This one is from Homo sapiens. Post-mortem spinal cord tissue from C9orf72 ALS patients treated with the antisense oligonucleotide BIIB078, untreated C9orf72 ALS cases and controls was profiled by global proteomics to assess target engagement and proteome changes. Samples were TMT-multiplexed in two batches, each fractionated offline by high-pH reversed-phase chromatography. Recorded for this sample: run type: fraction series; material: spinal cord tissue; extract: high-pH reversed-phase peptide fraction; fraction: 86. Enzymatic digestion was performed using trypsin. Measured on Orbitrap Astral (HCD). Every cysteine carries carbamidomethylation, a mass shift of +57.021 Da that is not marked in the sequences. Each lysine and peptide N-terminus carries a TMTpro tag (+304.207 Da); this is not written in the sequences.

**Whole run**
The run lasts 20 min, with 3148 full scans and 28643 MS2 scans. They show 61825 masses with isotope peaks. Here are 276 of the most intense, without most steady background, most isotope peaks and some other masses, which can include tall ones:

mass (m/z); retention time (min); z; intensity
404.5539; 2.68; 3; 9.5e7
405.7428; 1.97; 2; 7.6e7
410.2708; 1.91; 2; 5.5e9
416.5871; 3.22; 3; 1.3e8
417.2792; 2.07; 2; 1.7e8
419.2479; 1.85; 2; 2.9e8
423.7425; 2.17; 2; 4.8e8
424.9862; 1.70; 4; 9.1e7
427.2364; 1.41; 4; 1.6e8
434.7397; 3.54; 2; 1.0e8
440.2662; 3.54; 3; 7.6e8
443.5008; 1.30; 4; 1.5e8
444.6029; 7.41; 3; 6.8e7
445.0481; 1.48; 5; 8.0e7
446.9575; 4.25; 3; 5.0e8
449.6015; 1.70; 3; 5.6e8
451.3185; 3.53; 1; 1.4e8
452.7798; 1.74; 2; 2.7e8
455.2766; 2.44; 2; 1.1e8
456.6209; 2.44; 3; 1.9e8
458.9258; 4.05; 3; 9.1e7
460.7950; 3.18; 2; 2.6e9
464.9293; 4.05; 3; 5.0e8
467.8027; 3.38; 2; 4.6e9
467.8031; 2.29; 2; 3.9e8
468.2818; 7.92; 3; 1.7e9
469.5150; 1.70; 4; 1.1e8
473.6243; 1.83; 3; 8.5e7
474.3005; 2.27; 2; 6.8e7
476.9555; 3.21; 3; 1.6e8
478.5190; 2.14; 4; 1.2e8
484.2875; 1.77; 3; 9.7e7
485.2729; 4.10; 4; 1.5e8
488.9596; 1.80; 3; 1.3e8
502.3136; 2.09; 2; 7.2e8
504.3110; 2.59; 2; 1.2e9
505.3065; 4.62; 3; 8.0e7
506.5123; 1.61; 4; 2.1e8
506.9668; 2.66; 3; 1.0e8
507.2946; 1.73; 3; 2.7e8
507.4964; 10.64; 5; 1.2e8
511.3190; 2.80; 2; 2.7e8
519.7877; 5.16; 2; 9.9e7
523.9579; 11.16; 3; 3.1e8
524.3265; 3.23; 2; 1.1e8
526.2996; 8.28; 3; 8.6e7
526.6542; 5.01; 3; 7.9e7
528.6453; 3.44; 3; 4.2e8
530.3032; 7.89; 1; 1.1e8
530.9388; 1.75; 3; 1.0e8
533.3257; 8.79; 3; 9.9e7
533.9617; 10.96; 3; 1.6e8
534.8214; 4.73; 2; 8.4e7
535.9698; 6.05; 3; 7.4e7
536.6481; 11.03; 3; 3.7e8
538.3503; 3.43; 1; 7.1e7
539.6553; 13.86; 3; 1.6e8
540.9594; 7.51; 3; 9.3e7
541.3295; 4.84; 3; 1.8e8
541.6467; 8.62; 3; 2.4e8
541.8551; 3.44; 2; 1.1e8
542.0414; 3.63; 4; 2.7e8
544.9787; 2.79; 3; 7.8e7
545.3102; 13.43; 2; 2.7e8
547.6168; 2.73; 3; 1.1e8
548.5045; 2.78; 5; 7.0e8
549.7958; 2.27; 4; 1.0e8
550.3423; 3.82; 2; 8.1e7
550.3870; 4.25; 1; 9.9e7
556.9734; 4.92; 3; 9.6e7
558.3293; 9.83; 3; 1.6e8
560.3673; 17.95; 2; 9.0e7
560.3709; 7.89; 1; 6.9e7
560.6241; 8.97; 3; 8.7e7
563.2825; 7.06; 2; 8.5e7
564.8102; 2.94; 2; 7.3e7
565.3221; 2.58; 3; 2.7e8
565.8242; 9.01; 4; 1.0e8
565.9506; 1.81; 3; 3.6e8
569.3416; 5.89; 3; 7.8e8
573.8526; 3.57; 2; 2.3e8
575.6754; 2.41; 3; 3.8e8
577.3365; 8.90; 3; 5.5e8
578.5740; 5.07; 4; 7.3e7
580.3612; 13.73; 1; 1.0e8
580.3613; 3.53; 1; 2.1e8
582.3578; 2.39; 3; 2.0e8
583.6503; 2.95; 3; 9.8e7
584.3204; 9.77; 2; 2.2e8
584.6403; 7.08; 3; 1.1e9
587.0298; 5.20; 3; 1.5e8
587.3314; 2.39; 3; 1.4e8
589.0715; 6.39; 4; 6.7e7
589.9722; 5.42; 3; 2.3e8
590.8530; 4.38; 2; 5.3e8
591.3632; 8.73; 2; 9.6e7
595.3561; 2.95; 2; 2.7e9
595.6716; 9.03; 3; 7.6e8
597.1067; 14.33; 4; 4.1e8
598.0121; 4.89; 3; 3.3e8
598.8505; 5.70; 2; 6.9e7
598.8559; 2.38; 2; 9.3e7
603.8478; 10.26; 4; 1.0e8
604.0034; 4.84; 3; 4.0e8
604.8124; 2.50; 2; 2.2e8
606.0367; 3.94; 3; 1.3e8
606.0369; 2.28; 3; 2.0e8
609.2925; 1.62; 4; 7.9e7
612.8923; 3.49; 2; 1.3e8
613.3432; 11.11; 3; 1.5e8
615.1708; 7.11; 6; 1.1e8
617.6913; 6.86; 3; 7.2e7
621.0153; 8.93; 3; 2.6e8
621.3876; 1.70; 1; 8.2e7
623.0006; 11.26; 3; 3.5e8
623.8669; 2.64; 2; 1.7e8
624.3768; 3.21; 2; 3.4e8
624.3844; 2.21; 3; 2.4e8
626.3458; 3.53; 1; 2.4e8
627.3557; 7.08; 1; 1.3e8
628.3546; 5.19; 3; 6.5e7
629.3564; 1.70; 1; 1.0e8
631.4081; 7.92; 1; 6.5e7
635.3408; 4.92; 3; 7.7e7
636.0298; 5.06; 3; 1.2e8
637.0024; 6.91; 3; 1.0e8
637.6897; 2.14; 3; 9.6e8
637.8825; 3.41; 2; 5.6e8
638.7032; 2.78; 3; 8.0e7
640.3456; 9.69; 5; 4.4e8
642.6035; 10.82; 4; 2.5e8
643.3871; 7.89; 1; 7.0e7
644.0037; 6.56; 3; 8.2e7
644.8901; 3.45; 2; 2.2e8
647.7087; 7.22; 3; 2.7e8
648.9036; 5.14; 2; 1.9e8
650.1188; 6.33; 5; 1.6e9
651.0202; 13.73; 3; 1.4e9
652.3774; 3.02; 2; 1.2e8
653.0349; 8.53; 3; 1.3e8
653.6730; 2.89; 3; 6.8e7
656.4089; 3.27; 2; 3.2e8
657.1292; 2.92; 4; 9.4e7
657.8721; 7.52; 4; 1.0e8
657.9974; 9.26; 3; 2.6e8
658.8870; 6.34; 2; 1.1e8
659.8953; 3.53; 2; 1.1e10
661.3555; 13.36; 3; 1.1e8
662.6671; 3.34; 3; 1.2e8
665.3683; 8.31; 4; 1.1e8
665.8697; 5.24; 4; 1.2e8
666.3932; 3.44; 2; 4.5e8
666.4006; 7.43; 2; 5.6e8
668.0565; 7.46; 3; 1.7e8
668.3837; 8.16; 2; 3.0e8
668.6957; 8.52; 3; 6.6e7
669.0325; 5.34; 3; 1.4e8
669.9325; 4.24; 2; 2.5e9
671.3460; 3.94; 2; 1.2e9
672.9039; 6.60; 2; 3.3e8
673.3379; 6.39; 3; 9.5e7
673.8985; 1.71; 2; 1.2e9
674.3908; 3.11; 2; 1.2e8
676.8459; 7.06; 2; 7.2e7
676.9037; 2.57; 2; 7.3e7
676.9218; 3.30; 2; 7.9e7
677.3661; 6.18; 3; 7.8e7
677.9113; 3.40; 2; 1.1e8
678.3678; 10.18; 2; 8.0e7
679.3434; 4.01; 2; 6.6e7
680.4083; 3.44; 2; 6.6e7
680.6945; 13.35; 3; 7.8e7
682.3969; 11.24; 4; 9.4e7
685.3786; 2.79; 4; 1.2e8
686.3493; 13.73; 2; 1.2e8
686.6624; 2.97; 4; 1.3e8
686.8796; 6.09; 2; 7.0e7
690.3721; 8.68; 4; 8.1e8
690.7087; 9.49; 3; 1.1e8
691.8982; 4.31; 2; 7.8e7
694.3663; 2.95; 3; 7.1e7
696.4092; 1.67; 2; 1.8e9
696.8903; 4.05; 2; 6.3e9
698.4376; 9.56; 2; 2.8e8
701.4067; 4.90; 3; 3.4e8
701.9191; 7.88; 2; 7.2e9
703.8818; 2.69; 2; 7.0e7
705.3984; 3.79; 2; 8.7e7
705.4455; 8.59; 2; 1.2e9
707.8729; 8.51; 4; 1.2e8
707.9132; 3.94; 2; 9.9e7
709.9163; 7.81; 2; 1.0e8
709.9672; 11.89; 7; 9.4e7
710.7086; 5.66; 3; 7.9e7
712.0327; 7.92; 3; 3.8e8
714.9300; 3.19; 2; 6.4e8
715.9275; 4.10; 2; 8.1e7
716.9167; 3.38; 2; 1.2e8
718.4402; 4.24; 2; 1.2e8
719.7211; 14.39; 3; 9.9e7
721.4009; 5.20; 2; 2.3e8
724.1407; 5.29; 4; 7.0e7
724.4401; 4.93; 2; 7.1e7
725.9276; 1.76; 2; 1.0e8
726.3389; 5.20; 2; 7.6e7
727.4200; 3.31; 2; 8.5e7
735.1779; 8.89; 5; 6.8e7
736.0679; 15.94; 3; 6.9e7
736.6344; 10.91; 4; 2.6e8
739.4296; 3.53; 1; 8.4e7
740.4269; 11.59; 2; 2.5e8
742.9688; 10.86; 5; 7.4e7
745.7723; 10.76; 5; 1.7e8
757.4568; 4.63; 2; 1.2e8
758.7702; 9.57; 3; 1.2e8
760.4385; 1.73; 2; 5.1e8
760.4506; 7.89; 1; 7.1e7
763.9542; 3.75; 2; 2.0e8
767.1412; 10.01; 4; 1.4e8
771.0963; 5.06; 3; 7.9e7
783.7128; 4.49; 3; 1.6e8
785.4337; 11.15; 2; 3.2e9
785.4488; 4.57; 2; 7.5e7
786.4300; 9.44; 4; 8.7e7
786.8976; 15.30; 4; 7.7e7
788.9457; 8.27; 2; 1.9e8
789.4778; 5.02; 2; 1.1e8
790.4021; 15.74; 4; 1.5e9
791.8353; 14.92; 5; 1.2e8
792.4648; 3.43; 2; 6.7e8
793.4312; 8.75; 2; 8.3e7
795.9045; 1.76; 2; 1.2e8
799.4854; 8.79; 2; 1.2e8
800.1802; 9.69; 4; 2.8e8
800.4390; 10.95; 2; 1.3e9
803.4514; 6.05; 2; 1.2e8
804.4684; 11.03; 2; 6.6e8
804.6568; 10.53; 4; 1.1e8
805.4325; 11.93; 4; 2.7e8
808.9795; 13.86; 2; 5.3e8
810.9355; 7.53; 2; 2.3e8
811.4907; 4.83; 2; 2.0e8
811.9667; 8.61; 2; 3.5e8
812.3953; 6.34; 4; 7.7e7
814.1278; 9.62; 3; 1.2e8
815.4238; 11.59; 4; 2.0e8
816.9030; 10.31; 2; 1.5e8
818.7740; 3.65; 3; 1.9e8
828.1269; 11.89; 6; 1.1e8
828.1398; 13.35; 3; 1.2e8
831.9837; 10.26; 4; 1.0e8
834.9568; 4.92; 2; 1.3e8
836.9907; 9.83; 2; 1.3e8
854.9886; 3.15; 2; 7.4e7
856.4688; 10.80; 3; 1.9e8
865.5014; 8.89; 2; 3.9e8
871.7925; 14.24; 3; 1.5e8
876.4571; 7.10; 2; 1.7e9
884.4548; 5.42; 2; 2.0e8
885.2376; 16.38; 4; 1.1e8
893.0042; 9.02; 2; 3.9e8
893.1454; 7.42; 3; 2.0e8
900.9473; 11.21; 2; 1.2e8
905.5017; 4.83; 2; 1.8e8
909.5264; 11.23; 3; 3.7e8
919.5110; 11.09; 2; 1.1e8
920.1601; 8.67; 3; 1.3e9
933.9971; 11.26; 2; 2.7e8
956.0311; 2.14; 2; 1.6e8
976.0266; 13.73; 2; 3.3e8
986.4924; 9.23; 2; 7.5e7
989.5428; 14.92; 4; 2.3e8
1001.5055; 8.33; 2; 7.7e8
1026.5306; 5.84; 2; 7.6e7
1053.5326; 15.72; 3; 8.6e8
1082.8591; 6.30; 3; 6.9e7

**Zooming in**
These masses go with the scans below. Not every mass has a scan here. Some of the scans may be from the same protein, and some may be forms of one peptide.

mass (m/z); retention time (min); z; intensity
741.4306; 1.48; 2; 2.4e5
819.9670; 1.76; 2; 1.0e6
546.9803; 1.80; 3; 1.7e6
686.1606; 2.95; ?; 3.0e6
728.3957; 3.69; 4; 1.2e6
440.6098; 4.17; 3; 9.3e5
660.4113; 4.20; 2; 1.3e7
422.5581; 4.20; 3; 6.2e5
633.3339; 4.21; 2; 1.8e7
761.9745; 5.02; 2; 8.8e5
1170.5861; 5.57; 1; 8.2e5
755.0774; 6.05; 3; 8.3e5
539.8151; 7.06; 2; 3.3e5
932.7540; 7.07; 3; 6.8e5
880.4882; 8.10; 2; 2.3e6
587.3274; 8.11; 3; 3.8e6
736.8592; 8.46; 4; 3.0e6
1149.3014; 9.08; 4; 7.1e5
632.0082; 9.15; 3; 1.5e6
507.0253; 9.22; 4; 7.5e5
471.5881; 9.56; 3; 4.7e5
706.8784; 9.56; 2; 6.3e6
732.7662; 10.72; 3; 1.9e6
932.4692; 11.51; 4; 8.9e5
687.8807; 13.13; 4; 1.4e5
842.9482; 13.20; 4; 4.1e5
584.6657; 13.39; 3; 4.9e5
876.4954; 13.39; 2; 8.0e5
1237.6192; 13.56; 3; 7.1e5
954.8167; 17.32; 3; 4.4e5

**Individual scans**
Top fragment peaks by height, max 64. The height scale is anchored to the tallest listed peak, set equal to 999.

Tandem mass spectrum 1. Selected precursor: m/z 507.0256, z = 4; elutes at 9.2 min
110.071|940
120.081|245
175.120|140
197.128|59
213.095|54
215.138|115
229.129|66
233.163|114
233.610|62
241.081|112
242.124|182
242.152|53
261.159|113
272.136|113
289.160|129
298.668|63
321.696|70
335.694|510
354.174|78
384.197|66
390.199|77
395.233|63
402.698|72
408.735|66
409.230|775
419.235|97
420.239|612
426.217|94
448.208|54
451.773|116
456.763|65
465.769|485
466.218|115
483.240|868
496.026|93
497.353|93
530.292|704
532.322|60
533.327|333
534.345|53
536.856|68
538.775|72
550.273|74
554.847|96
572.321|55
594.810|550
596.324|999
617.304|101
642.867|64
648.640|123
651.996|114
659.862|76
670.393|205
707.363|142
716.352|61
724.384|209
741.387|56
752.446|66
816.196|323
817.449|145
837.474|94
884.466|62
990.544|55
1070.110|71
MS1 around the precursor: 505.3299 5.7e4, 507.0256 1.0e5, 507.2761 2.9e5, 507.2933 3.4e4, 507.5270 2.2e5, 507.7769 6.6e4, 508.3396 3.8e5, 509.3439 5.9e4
Interpretation: DLHFLEELQLGHNR (0.99)
Source protein: Insulin-like growth factor-binding protein complex acid labile subunit (IGFALS, P35858)
Ions assigned: 110.071 imm. H | 120.081 imm. F | 175.120 y1 | 233.163 int FL-CO | 233.610 y4-NH3(2+) | 242.124 y4(2+) | 261.159 int FL | 272.136 y2-NH3 | 289.160 y2 | 298.668 y5(2+) | 335.694 b3(2+) | 390.199 int FLE | 409.230 b4(2+) | 419.235 y7(2+) | 420.239 b1 | 426.217 y3 | 456.763 b5-H2O(2+) | 465.769 b5(2+) | 466.218 y4-NH3 | 483.240 y4 | 530.292 b6(2+) | 533.327 b2 | 594.810 b7(2+) | 596.324 y5 | 670.393 b3 | 707.363 y6-NH3 | 724.384 y6 | 817.449 b4 | 837.474 y7

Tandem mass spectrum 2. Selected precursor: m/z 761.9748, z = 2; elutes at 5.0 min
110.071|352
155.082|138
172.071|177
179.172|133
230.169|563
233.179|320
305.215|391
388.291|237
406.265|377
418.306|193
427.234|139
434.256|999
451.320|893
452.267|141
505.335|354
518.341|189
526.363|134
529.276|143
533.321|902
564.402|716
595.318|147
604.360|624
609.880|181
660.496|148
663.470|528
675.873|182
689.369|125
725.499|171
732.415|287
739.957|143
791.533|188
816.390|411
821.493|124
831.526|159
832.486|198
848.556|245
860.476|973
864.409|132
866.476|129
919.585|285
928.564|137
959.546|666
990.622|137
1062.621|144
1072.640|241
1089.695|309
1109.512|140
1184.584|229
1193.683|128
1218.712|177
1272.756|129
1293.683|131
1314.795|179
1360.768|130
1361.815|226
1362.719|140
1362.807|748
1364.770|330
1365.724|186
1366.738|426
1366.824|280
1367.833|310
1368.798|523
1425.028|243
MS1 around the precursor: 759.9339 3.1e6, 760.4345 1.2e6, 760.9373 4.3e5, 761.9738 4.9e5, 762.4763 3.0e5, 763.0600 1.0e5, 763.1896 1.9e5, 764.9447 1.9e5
Interpretation: EVAAGQVLK (0.99)
Source protein: Astrotactin-1 (ASTN1, O14525)
Ions assigned: 305.215 cleaved tag | 406.265 a1 | 434.256 b1 | 451.320 y1 | 505.335 a2 | 533.321 b2 | 564.402 y2 | 604.360 b3 | 663.470 y3 | 732.415 b5 | 791.533 y4 | 831.526 y5-NH3 | 832.486 a6 | 848.556 y5 | 860.476 b6 | 919.585 y6 | 959.546 b7 | 990.622 y7 | 1072.640 b8 | 1089.695 y8

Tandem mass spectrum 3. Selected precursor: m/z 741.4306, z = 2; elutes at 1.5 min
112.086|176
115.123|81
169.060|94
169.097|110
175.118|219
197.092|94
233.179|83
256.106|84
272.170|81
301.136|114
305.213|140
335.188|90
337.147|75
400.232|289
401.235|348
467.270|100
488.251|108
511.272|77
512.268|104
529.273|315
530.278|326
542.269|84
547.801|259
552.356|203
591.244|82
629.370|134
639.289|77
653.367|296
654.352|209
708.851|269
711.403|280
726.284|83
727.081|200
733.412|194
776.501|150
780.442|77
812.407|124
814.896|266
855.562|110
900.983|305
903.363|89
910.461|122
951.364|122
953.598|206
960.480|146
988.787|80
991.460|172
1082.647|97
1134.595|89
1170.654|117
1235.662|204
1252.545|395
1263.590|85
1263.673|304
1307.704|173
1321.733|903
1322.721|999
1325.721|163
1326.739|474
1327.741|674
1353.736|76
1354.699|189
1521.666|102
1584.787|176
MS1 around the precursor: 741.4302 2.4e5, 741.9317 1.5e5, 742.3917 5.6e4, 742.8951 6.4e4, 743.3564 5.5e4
Interpretation: TKDEPQR (0.70)
Source protein: CD9 antigen (CD9, P21926), if the peptide is right
Ions assigned: 112.086 imm. R-NH3 | 175.118 y1 | 305.213 cleaved tag | 400.232 y3 | 511.272 y4-H2O | 529.273 y4 | 953.598 b3 | 1082.647 b4

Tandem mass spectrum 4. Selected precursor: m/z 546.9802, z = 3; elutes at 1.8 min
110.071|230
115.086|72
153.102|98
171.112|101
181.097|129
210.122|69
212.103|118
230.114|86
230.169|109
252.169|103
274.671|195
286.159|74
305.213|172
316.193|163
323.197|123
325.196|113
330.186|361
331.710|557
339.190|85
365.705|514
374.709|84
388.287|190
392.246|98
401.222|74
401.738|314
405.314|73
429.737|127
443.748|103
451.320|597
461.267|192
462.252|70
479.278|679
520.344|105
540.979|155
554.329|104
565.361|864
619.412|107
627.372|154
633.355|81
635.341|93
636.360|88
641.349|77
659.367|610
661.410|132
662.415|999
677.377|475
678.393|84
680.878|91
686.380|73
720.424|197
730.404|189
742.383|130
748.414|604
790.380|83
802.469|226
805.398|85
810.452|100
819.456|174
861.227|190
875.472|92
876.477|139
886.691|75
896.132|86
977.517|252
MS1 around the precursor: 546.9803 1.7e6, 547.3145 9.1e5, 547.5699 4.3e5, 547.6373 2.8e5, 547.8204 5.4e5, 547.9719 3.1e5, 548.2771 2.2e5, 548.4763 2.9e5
Interpretation: SSPTAAGTPNK (0.99)
Source protein: Caldesmon (CALD1, Q05682)
Ions assigned: 212.103 int PN | 230.114 int AGT | 274.671 y2-NH3(2+) | 305.213 cleaved tag | 323.197 y3-NH3(2+) | 331.710 y3(2+) | 392.246 b1 | 401.738 y5-H2O(2+) | 451.320 y1 | 461.267 b2-H2O | 479.278 b2 | 540.979 p-H2O(3+) | 565.361 y2 | 659.367 b4-H2O | 662.415 y3 | 677.377 b4 | 720.424 a5 | 730.404 b5-H2O | 748.414 b5 | 802.469 y5-H2O | 819.456 b6 | 876.477 b7 | 977.517 b8

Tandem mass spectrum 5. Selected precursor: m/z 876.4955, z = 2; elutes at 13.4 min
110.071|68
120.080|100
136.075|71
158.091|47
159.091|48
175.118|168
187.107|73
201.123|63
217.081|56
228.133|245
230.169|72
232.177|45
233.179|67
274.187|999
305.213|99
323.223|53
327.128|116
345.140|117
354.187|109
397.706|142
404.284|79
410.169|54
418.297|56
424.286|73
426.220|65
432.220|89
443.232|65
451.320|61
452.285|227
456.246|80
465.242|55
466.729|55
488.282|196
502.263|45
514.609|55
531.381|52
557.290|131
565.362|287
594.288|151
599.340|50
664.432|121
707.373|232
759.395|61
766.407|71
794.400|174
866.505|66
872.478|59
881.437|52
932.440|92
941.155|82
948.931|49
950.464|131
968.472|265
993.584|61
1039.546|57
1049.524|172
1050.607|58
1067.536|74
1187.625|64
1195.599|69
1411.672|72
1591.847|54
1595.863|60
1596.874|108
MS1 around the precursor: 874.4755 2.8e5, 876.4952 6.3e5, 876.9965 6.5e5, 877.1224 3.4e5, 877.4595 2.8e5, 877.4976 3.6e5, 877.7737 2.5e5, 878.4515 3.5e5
Interpretation: FLVSELGVDVDVR (0.99)
Source protein: Ankyrin repeat domain-containing protein 16 (ANKRD16, Q6P6B7)
Ions assigned: 120.080 imm. F | 158.091 y1-NH3 | 175.118 y1 | 274.187 y2 | 305.213 cleaved tag | 424.286 a1 | 452.285 b1 | 488.282 y4 | 565.362 b2 | 664.432 b3 | 759.395 y7 | 872.478 y8 | 993.584 b6 | 1050.607 b7 | 1187.625 y11

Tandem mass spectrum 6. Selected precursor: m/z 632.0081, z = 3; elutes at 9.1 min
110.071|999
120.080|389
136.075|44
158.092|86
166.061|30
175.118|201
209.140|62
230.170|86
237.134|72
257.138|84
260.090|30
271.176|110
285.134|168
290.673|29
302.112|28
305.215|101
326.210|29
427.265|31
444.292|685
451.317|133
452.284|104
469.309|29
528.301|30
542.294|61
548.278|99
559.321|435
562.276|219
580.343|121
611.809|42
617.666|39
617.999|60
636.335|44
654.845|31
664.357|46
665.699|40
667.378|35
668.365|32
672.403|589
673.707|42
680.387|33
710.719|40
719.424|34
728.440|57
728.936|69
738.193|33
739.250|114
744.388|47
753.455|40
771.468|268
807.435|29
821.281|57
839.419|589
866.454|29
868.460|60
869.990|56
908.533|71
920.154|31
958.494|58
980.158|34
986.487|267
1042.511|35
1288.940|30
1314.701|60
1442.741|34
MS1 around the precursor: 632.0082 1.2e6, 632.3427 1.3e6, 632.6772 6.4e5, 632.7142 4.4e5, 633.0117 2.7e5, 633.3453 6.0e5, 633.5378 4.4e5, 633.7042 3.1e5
Interpretation: FQSGDFHVIN(deam)GVLR (0.99)
Source protein: Exportin-2 (CSE1L, P55060)
Ions assigned: 110.071 imm. H | 120.080 imm. F | 158.092 y1-NH3 | 175.118 y1 | 209.140 int HV-CO | 237.134 int HV | 257.138 int FH-CO | 271.176 y2-NH3 | 285.134 int FH | 305.215 cleaved tag | 427.265 y4-NH3 | 444.292 y4 | 452.284 b1 | 528.301 y9(2+) | 542.294 y5-NH3 | 559.321 y5 | 562.276 b7(2+) | 580.343 b2 | 611.809 b8(2+) | 667.378 b3 | 668.365 b9(2+) | 672.403 y6 | 771.468 y7 | 839.419 b5 | 908.533 y8 | 958.494 a6 | 986.487 b6 | 1314.701 y12 | 1442.741 y13

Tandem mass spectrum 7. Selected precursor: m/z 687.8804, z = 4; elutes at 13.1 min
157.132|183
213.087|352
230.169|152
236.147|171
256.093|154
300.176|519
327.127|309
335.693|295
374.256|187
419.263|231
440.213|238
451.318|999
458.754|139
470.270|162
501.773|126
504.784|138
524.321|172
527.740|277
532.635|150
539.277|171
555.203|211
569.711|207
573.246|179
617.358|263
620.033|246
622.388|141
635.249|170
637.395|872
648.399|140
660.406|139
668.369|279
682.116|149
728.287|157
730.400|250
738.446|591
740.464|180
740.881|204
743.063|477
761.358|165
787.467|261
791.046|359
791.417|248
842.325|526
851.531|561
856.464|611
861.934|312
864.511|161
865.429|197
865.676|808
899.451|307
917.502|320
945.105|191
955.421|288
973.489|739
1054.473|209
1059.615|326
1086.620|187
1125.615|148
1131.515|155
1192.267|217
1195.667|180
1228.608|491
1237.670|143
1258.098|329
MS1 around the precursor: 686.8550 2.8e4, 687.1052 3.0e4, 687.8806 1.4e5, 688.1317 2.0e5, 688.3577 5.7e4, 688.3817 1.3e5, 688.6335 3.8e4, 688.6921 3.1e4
Interpretation: NPTAVEGLGSEPDNLVITWK (0.90)
Source protein: Neuronal cell adhesion molecule (NRCAM, Q92823)
Ions assigned: 327.127 int PDN | 419.263 b1 | 440.213 int PDNL | 451.318 y1 | 617.358 b3 | 637.395 y2 | 738.446 y3 | 787.467 b5 | 851.531 y4 | 1086.620 b8 | 1125.615 b9-H2O

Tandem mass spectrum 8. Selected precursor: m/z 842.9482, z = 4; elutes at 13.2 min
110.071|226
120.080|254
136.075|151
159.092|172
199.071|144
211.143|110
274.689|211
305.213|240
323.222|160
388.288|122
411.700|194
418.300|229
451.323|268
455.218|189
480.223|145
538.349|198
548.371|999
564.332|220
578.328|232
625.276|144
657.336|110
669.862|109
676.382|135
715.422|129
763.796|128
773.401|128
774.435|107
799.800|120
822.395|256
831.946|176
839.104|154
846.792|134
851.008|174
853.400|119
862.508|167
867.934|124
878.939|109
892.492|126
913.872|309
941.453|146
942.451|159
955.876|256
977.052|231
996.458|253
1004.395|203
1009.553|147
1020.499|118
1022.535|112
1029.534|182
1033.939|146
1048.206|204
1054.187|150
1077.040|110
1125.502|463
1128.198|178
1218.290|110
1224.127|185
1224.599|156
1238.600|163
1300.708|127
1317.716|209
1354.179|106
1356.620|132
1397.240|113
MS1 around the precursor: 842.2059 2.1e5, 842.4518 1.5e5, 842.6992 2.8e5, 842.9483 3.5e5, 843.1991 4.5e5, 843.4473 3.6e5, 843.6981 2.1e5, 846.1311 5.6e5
Interpretation: ICEDSSELLDSDALNRPLNIM(ox)IPK as its M+1 isotope (0.65); or ICEDSSELLDSDALNRP(ox)LNIMIPK as its M+1 isotope (0.10); or ICEDSSELLDSDALNRPLN(deam)IM(ox)IPK (0.05)
Source protein: Transportin-2 (TNPO2, O14787)
Ions assigned, taking the likeliest candidate: 274.689 y2(2+) | 305.213 cleaved tag | 418.300 b1 | 451.323 y1 | 548.371 y2 | 578.328 b2 | 822.395 b4 | 996.458 b6 | 1125.502 b7 | 1238.600 b8 | 1354.179 b21(2+)

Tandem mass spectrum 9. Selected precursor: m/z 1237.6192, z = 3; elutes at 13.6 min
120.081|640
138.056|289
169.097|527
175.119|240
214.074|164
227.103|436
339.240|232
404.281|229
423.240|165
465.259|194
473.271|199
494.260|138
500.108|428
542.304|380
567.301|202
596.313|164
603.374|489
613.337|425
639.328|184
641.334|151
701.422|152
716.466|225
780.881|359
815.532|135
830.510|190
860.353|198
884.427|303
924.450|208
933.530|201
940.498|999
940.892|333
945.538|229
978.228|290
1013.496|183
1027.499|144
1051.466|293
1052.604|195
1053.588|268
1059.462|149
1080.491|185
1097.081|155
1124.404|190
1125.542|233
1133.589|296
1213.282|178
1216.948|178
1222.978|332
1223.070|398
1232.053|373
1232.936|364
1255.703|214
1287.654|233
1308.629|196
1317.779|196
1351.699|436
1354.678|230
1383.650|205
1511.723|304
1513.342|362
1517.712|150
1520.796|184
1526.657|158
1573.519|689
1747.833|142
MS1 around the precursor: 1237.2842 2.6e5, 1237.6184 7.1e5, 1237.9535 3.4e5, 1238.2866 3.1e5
Interpretation: VQALNDMGFAPEPAVVMGHSGEDLPMVAPGNVR as its M+1 isotope (0.90)
Source protein: Neuronal cell adhesion molecule (NRCAM, Q92823)
Ions assigned: 120.081 imm. F | 175.119 y1 | 404.281 b1 | 494.260 int PEPAV | 542.304 y5 | 596.313 y6-NH3 | 603.374 b3 | 613.337 y6 | 716.466 b4 | 780.881 y15-H2O(2+) | 830.510 b5 | 924.450 y18-H2O(2+) | 940.498 y9 | 945.538 b6 | 1053.588 y10 | 1133.589 b8 | 1308.629 y26-H2O(2+) | 1351.699 b10 | 1354.678 y13

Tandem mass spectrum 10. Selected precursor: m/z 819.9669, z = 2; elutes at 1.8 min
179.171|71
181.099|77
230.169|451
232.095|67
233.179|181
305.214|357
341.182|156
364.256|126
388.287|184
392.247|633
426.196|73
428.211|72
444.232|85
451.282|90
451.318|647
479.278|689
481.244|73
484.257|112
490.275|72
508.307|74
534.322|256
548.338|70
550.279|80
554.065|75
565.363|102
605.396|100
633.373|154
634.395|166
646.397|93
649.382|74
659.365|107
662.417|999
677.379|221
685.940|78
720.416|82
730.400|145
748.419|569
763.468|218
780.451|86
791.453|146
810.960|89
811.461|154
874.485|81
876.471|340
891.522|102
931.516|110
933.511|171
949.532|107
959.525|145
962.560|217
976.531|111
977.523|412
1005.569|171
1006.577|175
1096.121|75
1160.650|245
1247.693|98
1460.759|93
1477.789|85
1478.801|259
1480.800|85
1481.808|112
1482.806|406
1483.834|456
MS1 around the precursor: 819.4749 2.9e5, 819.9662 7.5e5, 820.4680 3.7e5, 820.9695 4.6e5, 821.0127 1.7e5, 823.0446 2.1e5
Same neutral mass as scan 4, in a different charge state and at about the same time. Shared peaks include scan 4's b2, b4, b5, b7, b8, y1, y2 and y3.
Interpretation: SSPTAAGTPNK (0.99)
Source protein: Caldesmon (CALD1, Q05682)
Ions assigned: 305.214 cleaved tag | 341.182 int PTAA | 364.256 a1 | 392.247 b1 | 451.282 a2 | 451.318 y1 | 479.278 b2 | 548.338 a3 | 565.363 y2 | 649.382 a4 | 659.365 b4-H2O | 662.417 y3 | 677.379 b4 | 730.400 b5-H2O | 748.419 b5 | 763.468 y4 | 810.960 p-H2O(2+) | 811.461 p-NH3(2+) | 876.471 b7 | 891.522 y6 | 949.532 a8 | 962.560 y7 | 977.523 b8 | 1160.650 y9 | 1247.693 y10

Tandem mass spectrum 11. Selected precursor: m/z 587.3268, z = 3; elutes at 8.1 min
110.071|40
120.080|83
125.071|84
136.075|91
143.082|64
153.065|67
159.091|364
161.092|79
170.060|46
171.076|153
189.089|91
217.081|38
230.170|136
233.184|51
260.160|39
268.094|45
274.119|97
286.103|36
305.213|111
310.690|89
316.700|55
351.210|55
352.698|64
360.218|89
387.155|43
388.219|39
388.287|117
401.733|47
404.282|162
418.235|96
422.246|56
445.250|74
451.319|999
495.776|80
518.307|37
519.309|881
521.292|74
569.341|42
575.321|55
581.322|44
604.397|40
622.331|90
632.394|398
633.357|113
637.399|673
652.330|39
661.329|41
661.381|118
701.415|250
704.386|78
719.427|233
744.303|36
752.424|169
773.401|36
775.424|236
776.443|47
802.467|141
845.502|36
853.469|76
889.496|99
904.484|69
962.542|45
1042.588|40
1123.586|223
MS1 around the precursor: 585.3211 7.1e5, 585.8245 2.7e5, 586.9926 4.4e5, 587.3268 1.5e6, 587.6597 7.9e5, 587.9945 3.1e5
Interpretation: VDLSTSTDWK (0.99)
Source protein: ADP-ribose glycohydrolase MACROD1 (MACROD1, Q9BQ69)
Ions assigned: 159.091 imm. W | 161.092 int ST-CO | 171.076 int ST-H2O | 189.089 int ST | 217.081 int TD | 305.213 cleaved tag | 310.690 y2-NH3(2+) | 404.282 b1 | 418.235 y4-H2O(2+) | 451.319 y1 | 519.309 b2 | 581.322 p-H2O(3+) | 604.397 a3 | 632.394 b3 | 637.399 y2 | 701.415 b4-H2O | 719.427 b4 | 752.424 y3 | 802.467 b5-H2O | 853.469 y4 | 889.496 b6-H2O | 1123.586 b8

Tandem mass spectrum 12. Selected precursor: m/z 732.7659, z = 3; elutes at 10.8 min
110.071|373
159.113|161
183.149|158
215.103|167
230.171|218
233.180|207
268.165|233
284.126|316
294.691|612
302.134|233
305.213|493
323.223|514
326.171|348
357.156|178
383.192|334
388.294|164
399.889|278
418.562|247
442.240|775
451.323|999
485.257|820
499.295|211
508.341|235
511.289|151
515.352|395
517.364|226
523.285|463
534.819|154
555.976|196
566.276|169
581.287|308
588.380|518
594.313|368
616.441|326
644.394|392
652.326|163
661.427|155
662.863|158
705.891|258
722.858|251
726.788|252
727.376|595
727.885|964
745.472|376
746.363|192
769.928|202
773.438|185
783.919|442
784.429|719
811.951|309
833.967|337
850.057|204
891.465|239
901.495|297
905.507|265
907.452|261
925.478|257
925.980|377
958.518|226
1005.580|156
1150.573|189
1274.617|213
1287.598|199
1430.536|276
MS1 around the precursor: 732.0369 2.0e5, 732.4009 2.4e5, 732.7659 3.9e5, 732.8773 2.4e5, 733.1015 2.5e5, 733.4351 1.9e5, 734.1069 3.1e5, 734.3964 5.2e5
Interpretation: PIEEQGPLDVIIHK (0.99)
Source protein: Inositol-tetrakisphosphate 1-kinase (ITPK1, Q13572)
Ions assigned: 110.071 imm. H | 294.691 y2(2+) | 305.213 cleaved tag | 451.323 y1 | 515.352 b2 | 588.380 y2 | 644.394 b3 | 773.438 b4 | 901.495 b5 | 958.518 b6

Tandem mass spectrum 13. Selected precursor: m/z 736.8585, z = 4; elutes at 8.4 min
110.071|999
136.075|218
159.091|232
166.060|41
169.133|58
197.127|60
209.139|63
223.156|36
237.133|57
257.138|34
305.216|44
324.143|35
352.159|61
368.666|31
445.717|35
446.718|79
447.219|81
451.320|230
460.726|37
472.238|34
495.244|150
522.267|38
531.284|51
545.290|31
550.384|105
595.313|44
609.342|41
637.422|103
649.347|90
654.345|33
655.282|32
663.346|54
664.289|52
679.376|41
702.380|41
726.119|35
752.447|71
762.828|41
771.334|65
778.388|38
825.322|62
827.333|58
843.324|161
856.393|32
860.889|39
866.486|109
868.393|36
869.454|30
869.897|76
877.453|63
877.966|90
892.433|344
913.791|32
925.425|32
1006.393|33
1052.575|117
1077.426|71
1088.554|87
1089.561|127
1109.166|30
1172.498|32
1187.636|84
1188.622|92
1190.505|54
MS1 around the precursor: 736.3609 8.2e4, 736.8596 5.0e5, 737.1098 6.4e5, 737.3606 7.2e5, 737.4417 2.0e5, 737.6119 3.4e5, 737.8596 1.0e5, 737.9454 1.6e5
Interpretation: unidentified

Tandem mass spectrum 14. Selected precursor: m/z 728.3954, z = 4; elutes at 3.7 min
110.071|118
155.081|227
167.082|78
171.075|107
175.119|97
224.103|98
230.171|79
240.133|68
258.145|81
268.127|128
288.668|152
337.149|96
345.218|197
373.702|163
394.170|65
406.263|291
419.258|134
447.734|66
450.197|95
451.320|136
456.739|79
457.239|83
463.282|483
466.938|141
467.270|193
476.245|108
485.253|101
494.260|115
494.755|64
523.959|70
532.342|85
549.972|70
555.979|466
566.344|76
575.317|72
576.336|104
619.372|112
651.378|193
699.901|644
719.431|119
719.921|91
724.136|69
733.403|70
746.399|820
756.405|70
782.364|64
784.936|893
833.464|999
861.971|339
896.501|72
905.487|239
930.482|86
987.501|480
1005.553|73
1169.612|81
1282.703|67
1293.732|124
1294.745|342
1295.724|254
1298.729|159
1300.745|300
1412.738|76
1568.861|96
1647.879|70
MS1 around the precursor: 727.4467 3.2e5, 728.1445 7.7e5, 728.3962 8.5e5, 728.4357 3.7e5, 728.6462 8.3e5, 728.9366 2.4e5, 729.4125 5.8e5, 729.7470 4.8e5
Interpretation: SGVALPGAAGTPADSEAGLLEAARATPR (0.30)
Ions assigned: 175.119 y1 | 619.372 b4 | 724.136 p-NH3(4+)

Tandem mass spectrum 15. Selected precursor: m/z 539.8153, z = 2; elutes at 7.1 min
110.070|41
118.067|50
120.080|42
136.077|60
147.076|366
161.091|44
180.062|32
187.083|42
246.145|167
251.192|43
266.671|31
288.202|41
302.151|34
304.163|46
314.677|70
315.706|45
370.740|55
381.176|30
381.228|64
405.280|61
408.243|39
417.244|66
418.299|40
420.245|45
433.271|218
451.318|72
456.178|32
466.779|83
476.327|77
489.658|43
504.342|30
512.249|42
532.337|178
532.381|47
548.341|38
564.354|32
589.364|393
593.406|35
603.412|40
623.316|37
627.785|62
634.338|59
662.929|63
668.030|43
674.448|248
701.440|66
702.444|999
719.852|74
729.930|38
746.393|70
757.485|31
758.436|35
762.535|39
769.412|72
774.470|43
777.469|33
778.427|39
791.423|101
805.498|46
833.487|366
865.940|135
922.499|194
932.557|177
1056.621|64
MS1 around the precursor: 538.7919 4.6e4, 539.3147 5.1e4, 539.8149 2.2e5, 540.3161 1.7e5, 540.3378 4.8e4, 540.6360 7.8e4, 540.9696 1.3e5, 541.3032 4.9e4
Interpretation: QVGLMVQ (0.98)
Source protein: Alpha-aminoadipic semialdehyde dehydrogenase (ALDH7A1, P49419)
Ions assigned: 147.076 y1 | 246.145 y2 | 302.151 int GLM | 405.280 a1 | 433.271 b1 | 504.342 a2 | 532.337 b2 | 589.364 b3 | 674.448 a4 | 702.444 b4 | 833.487 b5 | 932.557 b6

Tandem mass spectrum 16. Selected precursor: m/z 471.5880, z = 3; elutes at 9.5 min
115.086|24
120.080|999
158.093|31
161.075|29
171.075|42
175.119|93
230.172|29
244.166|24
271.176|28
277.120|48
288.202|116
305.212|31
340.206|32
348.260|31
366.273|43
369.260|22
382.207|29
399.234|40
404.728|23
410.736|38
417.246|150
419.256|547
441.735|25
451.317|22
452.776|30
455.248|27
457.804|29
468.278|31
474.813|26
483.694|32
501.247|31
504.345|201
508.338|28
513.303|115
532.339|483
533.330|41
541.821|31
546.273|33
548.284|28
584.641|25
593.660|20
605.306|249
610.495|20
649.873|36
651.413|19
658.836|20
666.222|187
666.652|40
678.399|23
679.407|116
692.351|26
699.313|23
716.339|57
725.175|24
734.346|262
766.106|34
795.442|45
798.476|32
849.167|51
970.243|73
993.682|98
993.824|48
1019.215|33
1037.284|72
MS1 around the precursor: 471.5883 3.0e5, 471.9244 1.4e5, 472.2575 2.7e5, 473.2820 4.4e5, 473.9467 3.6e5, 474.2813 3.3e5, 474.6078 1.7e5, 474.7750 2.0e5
Interpretation: NIFEGMELR (0.99)
Source protein: Dihydropyrimidinase-related protein 3 (DPYSL3, Q14195)
Ions assigned: 120.080 imm. F | 158.093 y1-NH3 | 175.119 y1 | 271.176 y2-NH3 | 288.202 y2 | 305.212 cleaved tag | 399.234 y3-H2O | 417.246 y3 | 419.256 b1 | 504.345 a2 | 532.339 b2 | 548.284 y4 | 605.306 y5 | 651.413 a3 | 679.407 b3 | 716.339 y6-H2O | 734.346 y6

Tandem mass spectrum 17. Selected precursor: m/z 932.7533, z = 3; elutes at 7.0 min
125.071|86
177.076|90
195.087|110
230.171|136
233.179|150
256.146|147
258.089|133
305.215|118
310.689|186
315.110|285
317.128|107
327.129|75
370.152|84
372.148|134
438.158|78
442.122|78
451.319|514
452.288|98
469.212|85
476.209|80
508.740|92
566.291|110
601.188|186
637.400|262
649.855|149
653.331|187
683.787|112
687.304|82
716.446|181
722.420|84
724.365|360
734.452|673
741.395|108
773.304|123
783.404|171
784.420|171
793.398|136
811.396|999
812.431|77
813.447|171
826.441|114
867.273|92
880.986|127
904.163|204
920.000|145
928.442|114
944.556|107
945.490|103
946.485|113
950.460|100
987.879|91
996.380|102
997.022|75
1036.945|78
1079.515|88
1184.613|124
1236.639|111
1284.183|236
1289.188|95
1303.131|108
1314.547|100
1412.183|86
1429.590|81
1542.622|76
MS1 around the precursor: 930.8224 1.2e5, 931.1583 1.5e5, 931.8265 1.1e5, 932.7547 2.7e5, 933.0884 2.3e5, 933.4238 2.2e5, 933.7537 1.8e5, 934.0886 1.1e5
Interpretation: TCSASPGCCGSMMGQDAPWK (0.90)
Source protein: Inositol-tetrakisphosphate 1-kinase (ITPK1, Q13572)
Ions assigned: 305.215 cleaved tag | 310.689 y2-NH3(2+) | 315.110 int PGC | 317.128 int MGQ | 451.319 y1 | 566.291 b2 | 637.400 y2 | 653.331 b3 | 716.446 y3-H2O | 724.365 b4 | 734.452 y3 | 783.404 a5 | 793.398 b5-H2O | 811.396 b5 | 1036.945 y16(2+) | 1236.639 y8 | 1429.590 b11 | 1542.622 b12-H2O

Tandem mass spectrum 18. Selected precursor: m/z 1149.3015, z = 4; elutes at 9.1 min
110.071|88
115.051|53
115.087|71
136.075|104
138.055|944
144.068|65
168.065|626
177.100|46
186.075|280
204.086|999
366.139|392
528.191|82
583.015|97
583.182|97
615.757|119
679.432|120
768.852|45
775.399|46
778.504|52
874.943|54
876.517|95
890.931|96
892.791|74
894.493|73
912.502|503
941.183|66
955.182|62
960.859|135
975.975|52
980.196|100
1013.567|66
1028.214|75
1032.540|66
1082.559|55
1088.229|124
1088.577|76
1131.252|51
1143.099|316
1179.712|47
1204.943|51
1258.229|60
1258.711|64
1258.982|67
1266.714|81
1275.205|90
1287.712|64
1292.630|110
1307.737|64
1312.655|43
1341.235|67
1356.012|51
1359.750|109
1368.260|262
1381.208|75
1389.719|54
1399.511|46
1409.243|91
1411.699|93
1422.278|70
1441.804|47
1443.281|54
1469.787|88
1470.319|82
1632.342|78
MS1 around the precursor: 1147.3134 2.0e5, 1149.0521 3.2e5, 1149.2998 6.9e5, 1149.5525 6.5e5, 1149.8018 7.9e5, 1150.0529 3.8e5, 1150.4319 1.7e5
Interpretation: no peptide assigned

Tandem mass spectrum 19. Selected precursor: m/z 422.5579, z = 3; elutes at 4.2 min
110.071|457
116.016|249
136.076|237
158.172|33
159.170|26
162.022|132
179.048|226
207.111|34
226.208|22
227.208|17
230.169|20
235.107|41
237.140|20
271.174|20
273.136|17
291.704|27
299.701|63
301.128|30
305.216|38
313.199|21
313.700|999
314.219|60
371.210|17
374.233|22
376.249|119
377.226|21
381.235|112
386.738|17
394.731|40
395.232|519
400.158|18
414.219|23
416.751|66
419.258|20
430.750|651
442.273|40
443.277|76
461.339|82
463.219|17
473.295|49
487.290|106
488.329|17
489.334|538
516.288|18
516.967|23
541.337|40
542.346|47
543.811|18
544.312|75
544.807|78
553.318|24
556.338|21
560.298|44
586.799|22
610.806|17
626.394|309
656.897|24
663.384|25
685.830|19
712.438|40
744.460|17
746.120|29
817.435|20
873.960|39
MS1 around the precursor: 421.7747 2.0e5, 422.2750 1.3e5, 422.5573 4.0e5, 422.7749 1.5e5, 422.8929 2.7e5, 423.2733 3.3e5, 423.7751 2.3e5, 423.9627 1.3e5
Interpretation: AIHYALNC (0.99)
Source protein: CD9 antigen (CD9, P21926)
Ions assigned: 110.071 imm. H | 136.076 imm. Y | 179.048 y1 | 207.111 int YA-CO | 235.107 int YA | 273.136 int HY-CO | 301.128 int HY | 313.700 b3(2+) | 376.249 b1 | 395.232 b4(2+) | 430.750 b5(2+) | 461.339 a2 | 487.290 b6(2+) | 489.334 b2 | 544.312 b7(2+) | 626.394 b3

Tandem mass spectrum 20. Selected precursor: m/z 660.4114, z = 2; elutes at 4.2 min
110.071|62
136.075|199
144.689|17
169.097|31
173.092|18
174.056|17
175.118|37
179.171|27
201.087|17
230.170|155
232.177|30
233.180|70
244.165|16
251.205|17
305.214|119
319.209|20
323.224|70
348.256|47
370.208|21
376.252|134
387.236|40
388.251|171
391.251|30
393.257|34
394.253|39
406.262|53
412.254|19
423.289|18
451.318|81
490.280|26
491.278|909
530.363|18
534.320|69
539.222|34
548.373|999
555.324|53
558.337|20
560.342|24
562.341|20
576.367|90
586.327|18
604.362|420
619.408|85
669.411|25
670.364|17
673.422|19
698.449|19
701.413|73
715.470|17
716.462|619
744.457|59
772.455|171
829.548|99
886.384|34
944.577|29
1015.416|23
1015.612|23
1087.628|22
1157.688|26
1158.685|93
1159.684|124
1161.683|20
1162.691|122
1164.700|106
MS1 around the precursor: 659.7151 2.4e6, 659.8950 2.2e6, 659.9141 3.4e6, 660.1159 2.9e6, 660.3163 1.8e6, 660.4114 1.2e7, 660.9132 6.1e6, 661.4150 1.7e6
Interpretation: ADIPAPK (0.99)
Source protein: Alpha-aminoadipic semialdehyde dehydrogenase (ALDH7A1, P49419)
Ions assigned: 169.097 int PA | 305.214 cleaved tag | 348.256 a1 | 376.252 b1 | 451.318 y1 | 491.278 b2 | 530.363 y2-H2O | 548.373 y2 | 576.367 a3 | 604.362 b3 | 619.408 y3 | 673.422 a4 | 698.449 y4-H2O | 701.413 b4 | 716.462 y4 | 744.457 a5 | 772.455 b5 | 829.548 y5 | 944.577 y6

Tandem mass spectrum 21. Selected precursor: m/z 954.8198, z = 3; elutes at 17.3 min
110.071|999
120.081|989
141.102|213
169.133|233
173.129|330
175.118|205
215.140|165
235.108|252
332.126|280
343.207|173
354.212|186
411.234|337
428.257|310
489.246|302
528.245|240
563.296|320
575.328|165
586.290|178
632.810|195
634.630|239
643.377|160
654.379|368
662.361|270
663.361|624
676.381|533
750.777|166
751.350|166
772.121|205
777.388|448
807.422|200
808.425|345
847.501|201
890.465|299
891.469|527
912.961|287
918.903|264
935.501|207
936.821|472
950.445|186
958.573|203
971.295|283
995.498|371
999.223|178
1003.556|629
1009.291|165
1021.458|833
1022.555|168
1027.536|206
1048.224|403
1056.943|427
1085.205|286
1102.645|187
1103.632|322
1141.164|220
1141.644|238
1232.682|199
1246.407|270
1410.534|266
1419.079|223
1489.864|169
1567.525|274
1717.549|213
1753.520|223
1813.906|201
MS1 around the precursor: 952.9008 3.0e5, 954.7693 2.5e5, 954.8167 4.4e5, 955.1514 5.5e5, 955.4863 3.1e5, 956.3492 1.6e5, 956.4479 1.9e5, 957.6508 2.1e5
Interpretation: EELMTSSSFDSLEVLLDSFGPVR (0.99)
Source protein: Astrotactin-1 (ASTN1, O14525)
Ions assigned: 120.081 imm. F | 175.118 y1 | 354.212 y3-NH3 | 411.234 y4-NH3 | 428.257 y4 | 563.296 b2 | 575.328 y5 | 662.361 y6 | 676.381 b3 | 777.388 y7 | 807.422 b4 | 890.465 y8 | 995.498 b6 | 1003.556 y9

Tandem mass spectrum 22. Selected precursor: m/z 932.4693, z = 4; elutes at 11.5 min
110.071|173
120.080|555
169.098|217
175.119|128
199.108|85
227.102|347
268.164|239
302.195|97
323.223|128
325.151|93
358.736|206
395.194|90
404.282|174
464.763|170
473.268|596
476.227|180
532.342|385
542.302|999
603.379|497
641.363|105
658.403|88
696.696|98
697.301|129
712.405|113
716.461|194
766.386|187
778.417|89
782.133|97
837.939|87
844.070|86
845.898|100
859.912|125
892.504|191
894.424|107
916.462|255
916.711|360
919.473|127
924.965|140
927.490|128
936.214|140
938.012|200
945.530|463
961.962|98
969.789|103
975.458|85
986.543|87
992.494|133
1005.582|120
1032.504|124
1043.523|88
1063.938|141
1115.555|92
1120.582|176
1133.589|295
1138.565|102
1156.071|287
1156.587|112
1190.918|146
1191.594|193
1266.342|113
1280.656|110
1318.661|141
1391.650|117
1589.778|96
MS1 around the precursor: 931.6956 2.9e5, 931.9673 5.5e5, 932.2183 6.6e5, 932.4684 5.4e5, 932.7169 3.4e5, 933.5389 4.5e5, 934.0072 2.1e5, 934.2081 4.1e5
Interpretation: VQALNDMGFAPEPAVVMGHSGEDLPM(ox)VAPGNVR as its M+1 isotope (0.50); or VQALNDMGFAPEPAVVM(ox)GHSGEDLPMVAPGNVR as its M+1 isotope (0.25); or VQALNDMGFAPEPAVVMGHSGEDLP(ox)MVAPGNVR as its M+1 isotope (0.05)
The site of the modification is ambiguous.
Source protein: Neuronal cell adhesion molecule (NRCAM, Q92823), if the peptide is right
Ions assigned, taking the likeliest candidate: 110.071 imm. H | 120.080 imm. F | 175.119 y1 | 268.164 int PAV | 395.194 int APEP | 404.282 b1 | 532.342 b2 | 542.302 y5 | 603.379 b3 | 712.405 y7 | 716.461 b4 | 945.530 b6 | 1005.582 y10-CH4SO | 1133.589 b8 | 1280.656 b9

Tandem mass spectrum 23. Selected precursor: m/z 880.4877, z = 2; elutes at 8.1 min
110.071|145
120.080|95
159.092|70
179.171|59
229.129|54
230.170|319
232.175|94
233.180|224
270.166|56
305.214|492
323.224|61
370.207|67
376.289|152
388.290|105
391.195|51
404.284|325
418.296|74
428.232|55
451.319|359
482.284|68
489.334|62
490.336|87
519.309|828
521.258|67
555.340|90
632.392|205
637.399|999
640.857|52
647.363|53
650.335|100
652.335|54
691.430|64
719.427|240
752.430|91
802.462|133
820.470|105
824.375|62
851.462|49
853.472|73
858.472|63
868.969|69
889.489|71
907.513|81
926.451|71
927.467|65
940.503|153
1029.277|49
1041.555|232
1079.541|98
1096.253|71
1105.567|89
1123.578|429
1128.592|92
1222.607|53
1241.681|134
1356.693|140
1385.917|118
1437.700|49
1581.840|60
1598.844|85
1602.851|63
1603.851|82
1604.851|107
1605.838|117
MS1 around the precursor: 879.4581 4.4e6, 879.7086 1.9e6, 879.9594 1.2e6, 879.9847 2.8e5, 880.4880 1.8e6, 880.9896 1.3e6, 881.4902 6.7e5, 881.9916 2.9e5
Same neutral mass as scan 11, at another charge and at about the same time. Recurring here: that scan's b2, b3, b4, b8, y1, y2, y3 and y4.
Interpretation: VDLSTSTDWK (0.99)
Source protein: ADP-ribose glycohydrolase MACROD1 (MACROD1, Q9BQ69)
Ions assigned: 159.092 imm. W | 305.214 cleaved tag | 376.289 a1 | 404.284 b1 | 451.319 y1 | 519.309 b2 | 632.392 b3 | 637.399 y2 | 691.430 a4 | 719.427 b4 | 752.430 y3 | 802.462 b5-H2O | 820.470 b5 | 853.472 y4 | 889.489 b6-H2O | 907.513 b6 | 940.503 y5 | 1041.555 y6 | 1105.567 b8-H2O | 1123.578 b8 | 1128.592 y7 | 1241.681 y8 | 1356.693 y9

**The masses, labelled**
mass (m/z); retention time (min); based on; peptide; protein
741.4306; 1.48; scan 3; TKDEPQR (uncertain); CD9, if the peptide is right
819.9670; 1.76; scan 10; SSPTAAGTPNK; CALD1
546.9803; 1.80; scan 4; SSPTAAGTPNK; CALD1
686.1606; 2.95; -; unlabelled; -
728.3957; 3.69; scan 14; SGVALPGAAGTPADSEAGLLEAARATPR (only a guess); -
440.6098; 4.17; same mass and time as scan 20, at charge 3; ADIPAPK; ALDH7A1
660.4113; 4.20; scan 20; ADIPAPK; ALDH7A1
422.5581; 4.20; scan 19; AIHYALNC; CD9
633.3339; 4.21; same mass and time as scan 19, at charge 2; AIHYALNC; CD9
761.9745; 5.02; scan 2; EVAAGQVLK; ASTN1
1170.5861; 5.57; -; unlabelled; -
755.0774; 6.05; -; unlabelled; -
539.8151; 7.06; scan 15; QVGLMVQ; ALDH7A1
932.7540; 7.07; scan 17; TCSASPGCCGSMMGQDAPWK; ITPK1
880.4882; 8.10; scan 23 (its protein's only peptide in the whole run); VDLSTSTDWK; MACROD1 (rests on one peptide)
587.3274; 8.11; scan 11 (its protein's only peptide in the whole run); VDLSTSTDWK; MACROD1 (rests on one peptide)
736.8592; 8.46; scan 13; unlabelled; -
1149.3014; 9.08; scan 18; unlabelled; -
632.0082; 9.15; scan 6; FQSGDFHVIN(deam)GVLR; CSE1L
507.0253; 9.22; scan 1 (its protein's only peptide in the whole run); DLHFLEELQLGHNR; IGFALS (rests on one peptide)
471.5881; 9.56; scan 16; NIFEGMELR; DPYSL3
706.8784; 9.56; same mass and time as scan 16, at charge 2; NIFEGMELR; DPYSL3
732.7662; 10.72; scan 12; PIEEQGPLDVIIHK; ITPK1
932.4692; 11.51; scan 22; VQALNDMGFAPEPAVVMGHSGEDLPM(ox)VAPGNVR as its M+1 isotope (uncertain); NRCAM, if the peptide is right
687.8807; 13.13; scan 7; NPTAVEGLGSEPDNLVITWK; NRCAM
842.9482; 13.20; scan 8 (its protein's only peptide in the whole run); ICEDSSELLDSDALNRPLNIM(ox)IPK as its M+1 isotope (modification uncertain); TNPO2 (rests on one peptide)
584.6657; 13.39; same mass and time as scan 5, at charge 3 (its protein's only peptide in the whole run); FLVSELGVDVDVR; ANKRD16 (rests on one peptide)
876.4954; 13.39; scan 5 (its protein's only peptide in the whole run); FLVSELGVDVDVR; ANKRD16 (rests on one peptide)
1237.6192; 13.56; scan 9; VQALNDMGFAPEPAVVMGHSGEDLPMVAPGNVR as its M+1 isotope; NRCAM
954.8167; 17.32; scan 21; EELMTSSSFDSLEVLLDSFGPVR; ASTN1

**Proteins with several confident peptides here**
- Scans 2 and 21: 2 peptides of Astrotactin-1 (ASTN1, O14525). These scans cover residues 588-610 and 746-754 of its 1302 residues.
- Scans 7 and 9: 2 peptides of Neuronal cell adhesion molecule (NRCAM, Q92823). These scans cover residues 749-768 and 821-853 of its 1304 residues. Scan 22 may belong here too.
- Scans 12 and 17: 2 peptides of Inositol-tetrakisphosphate 1-kinase (ITPK1, Q13572). These scans cover residues 46-59 and 354-373 of its 414 residues.
- Scans 15 and 20: 2 peptides of Alpha-aminoadipic semialdehyde dehydrogenase (ALDH7A1, P49419). These scans cover residues 103-109 and 281-287 of its 539 residues.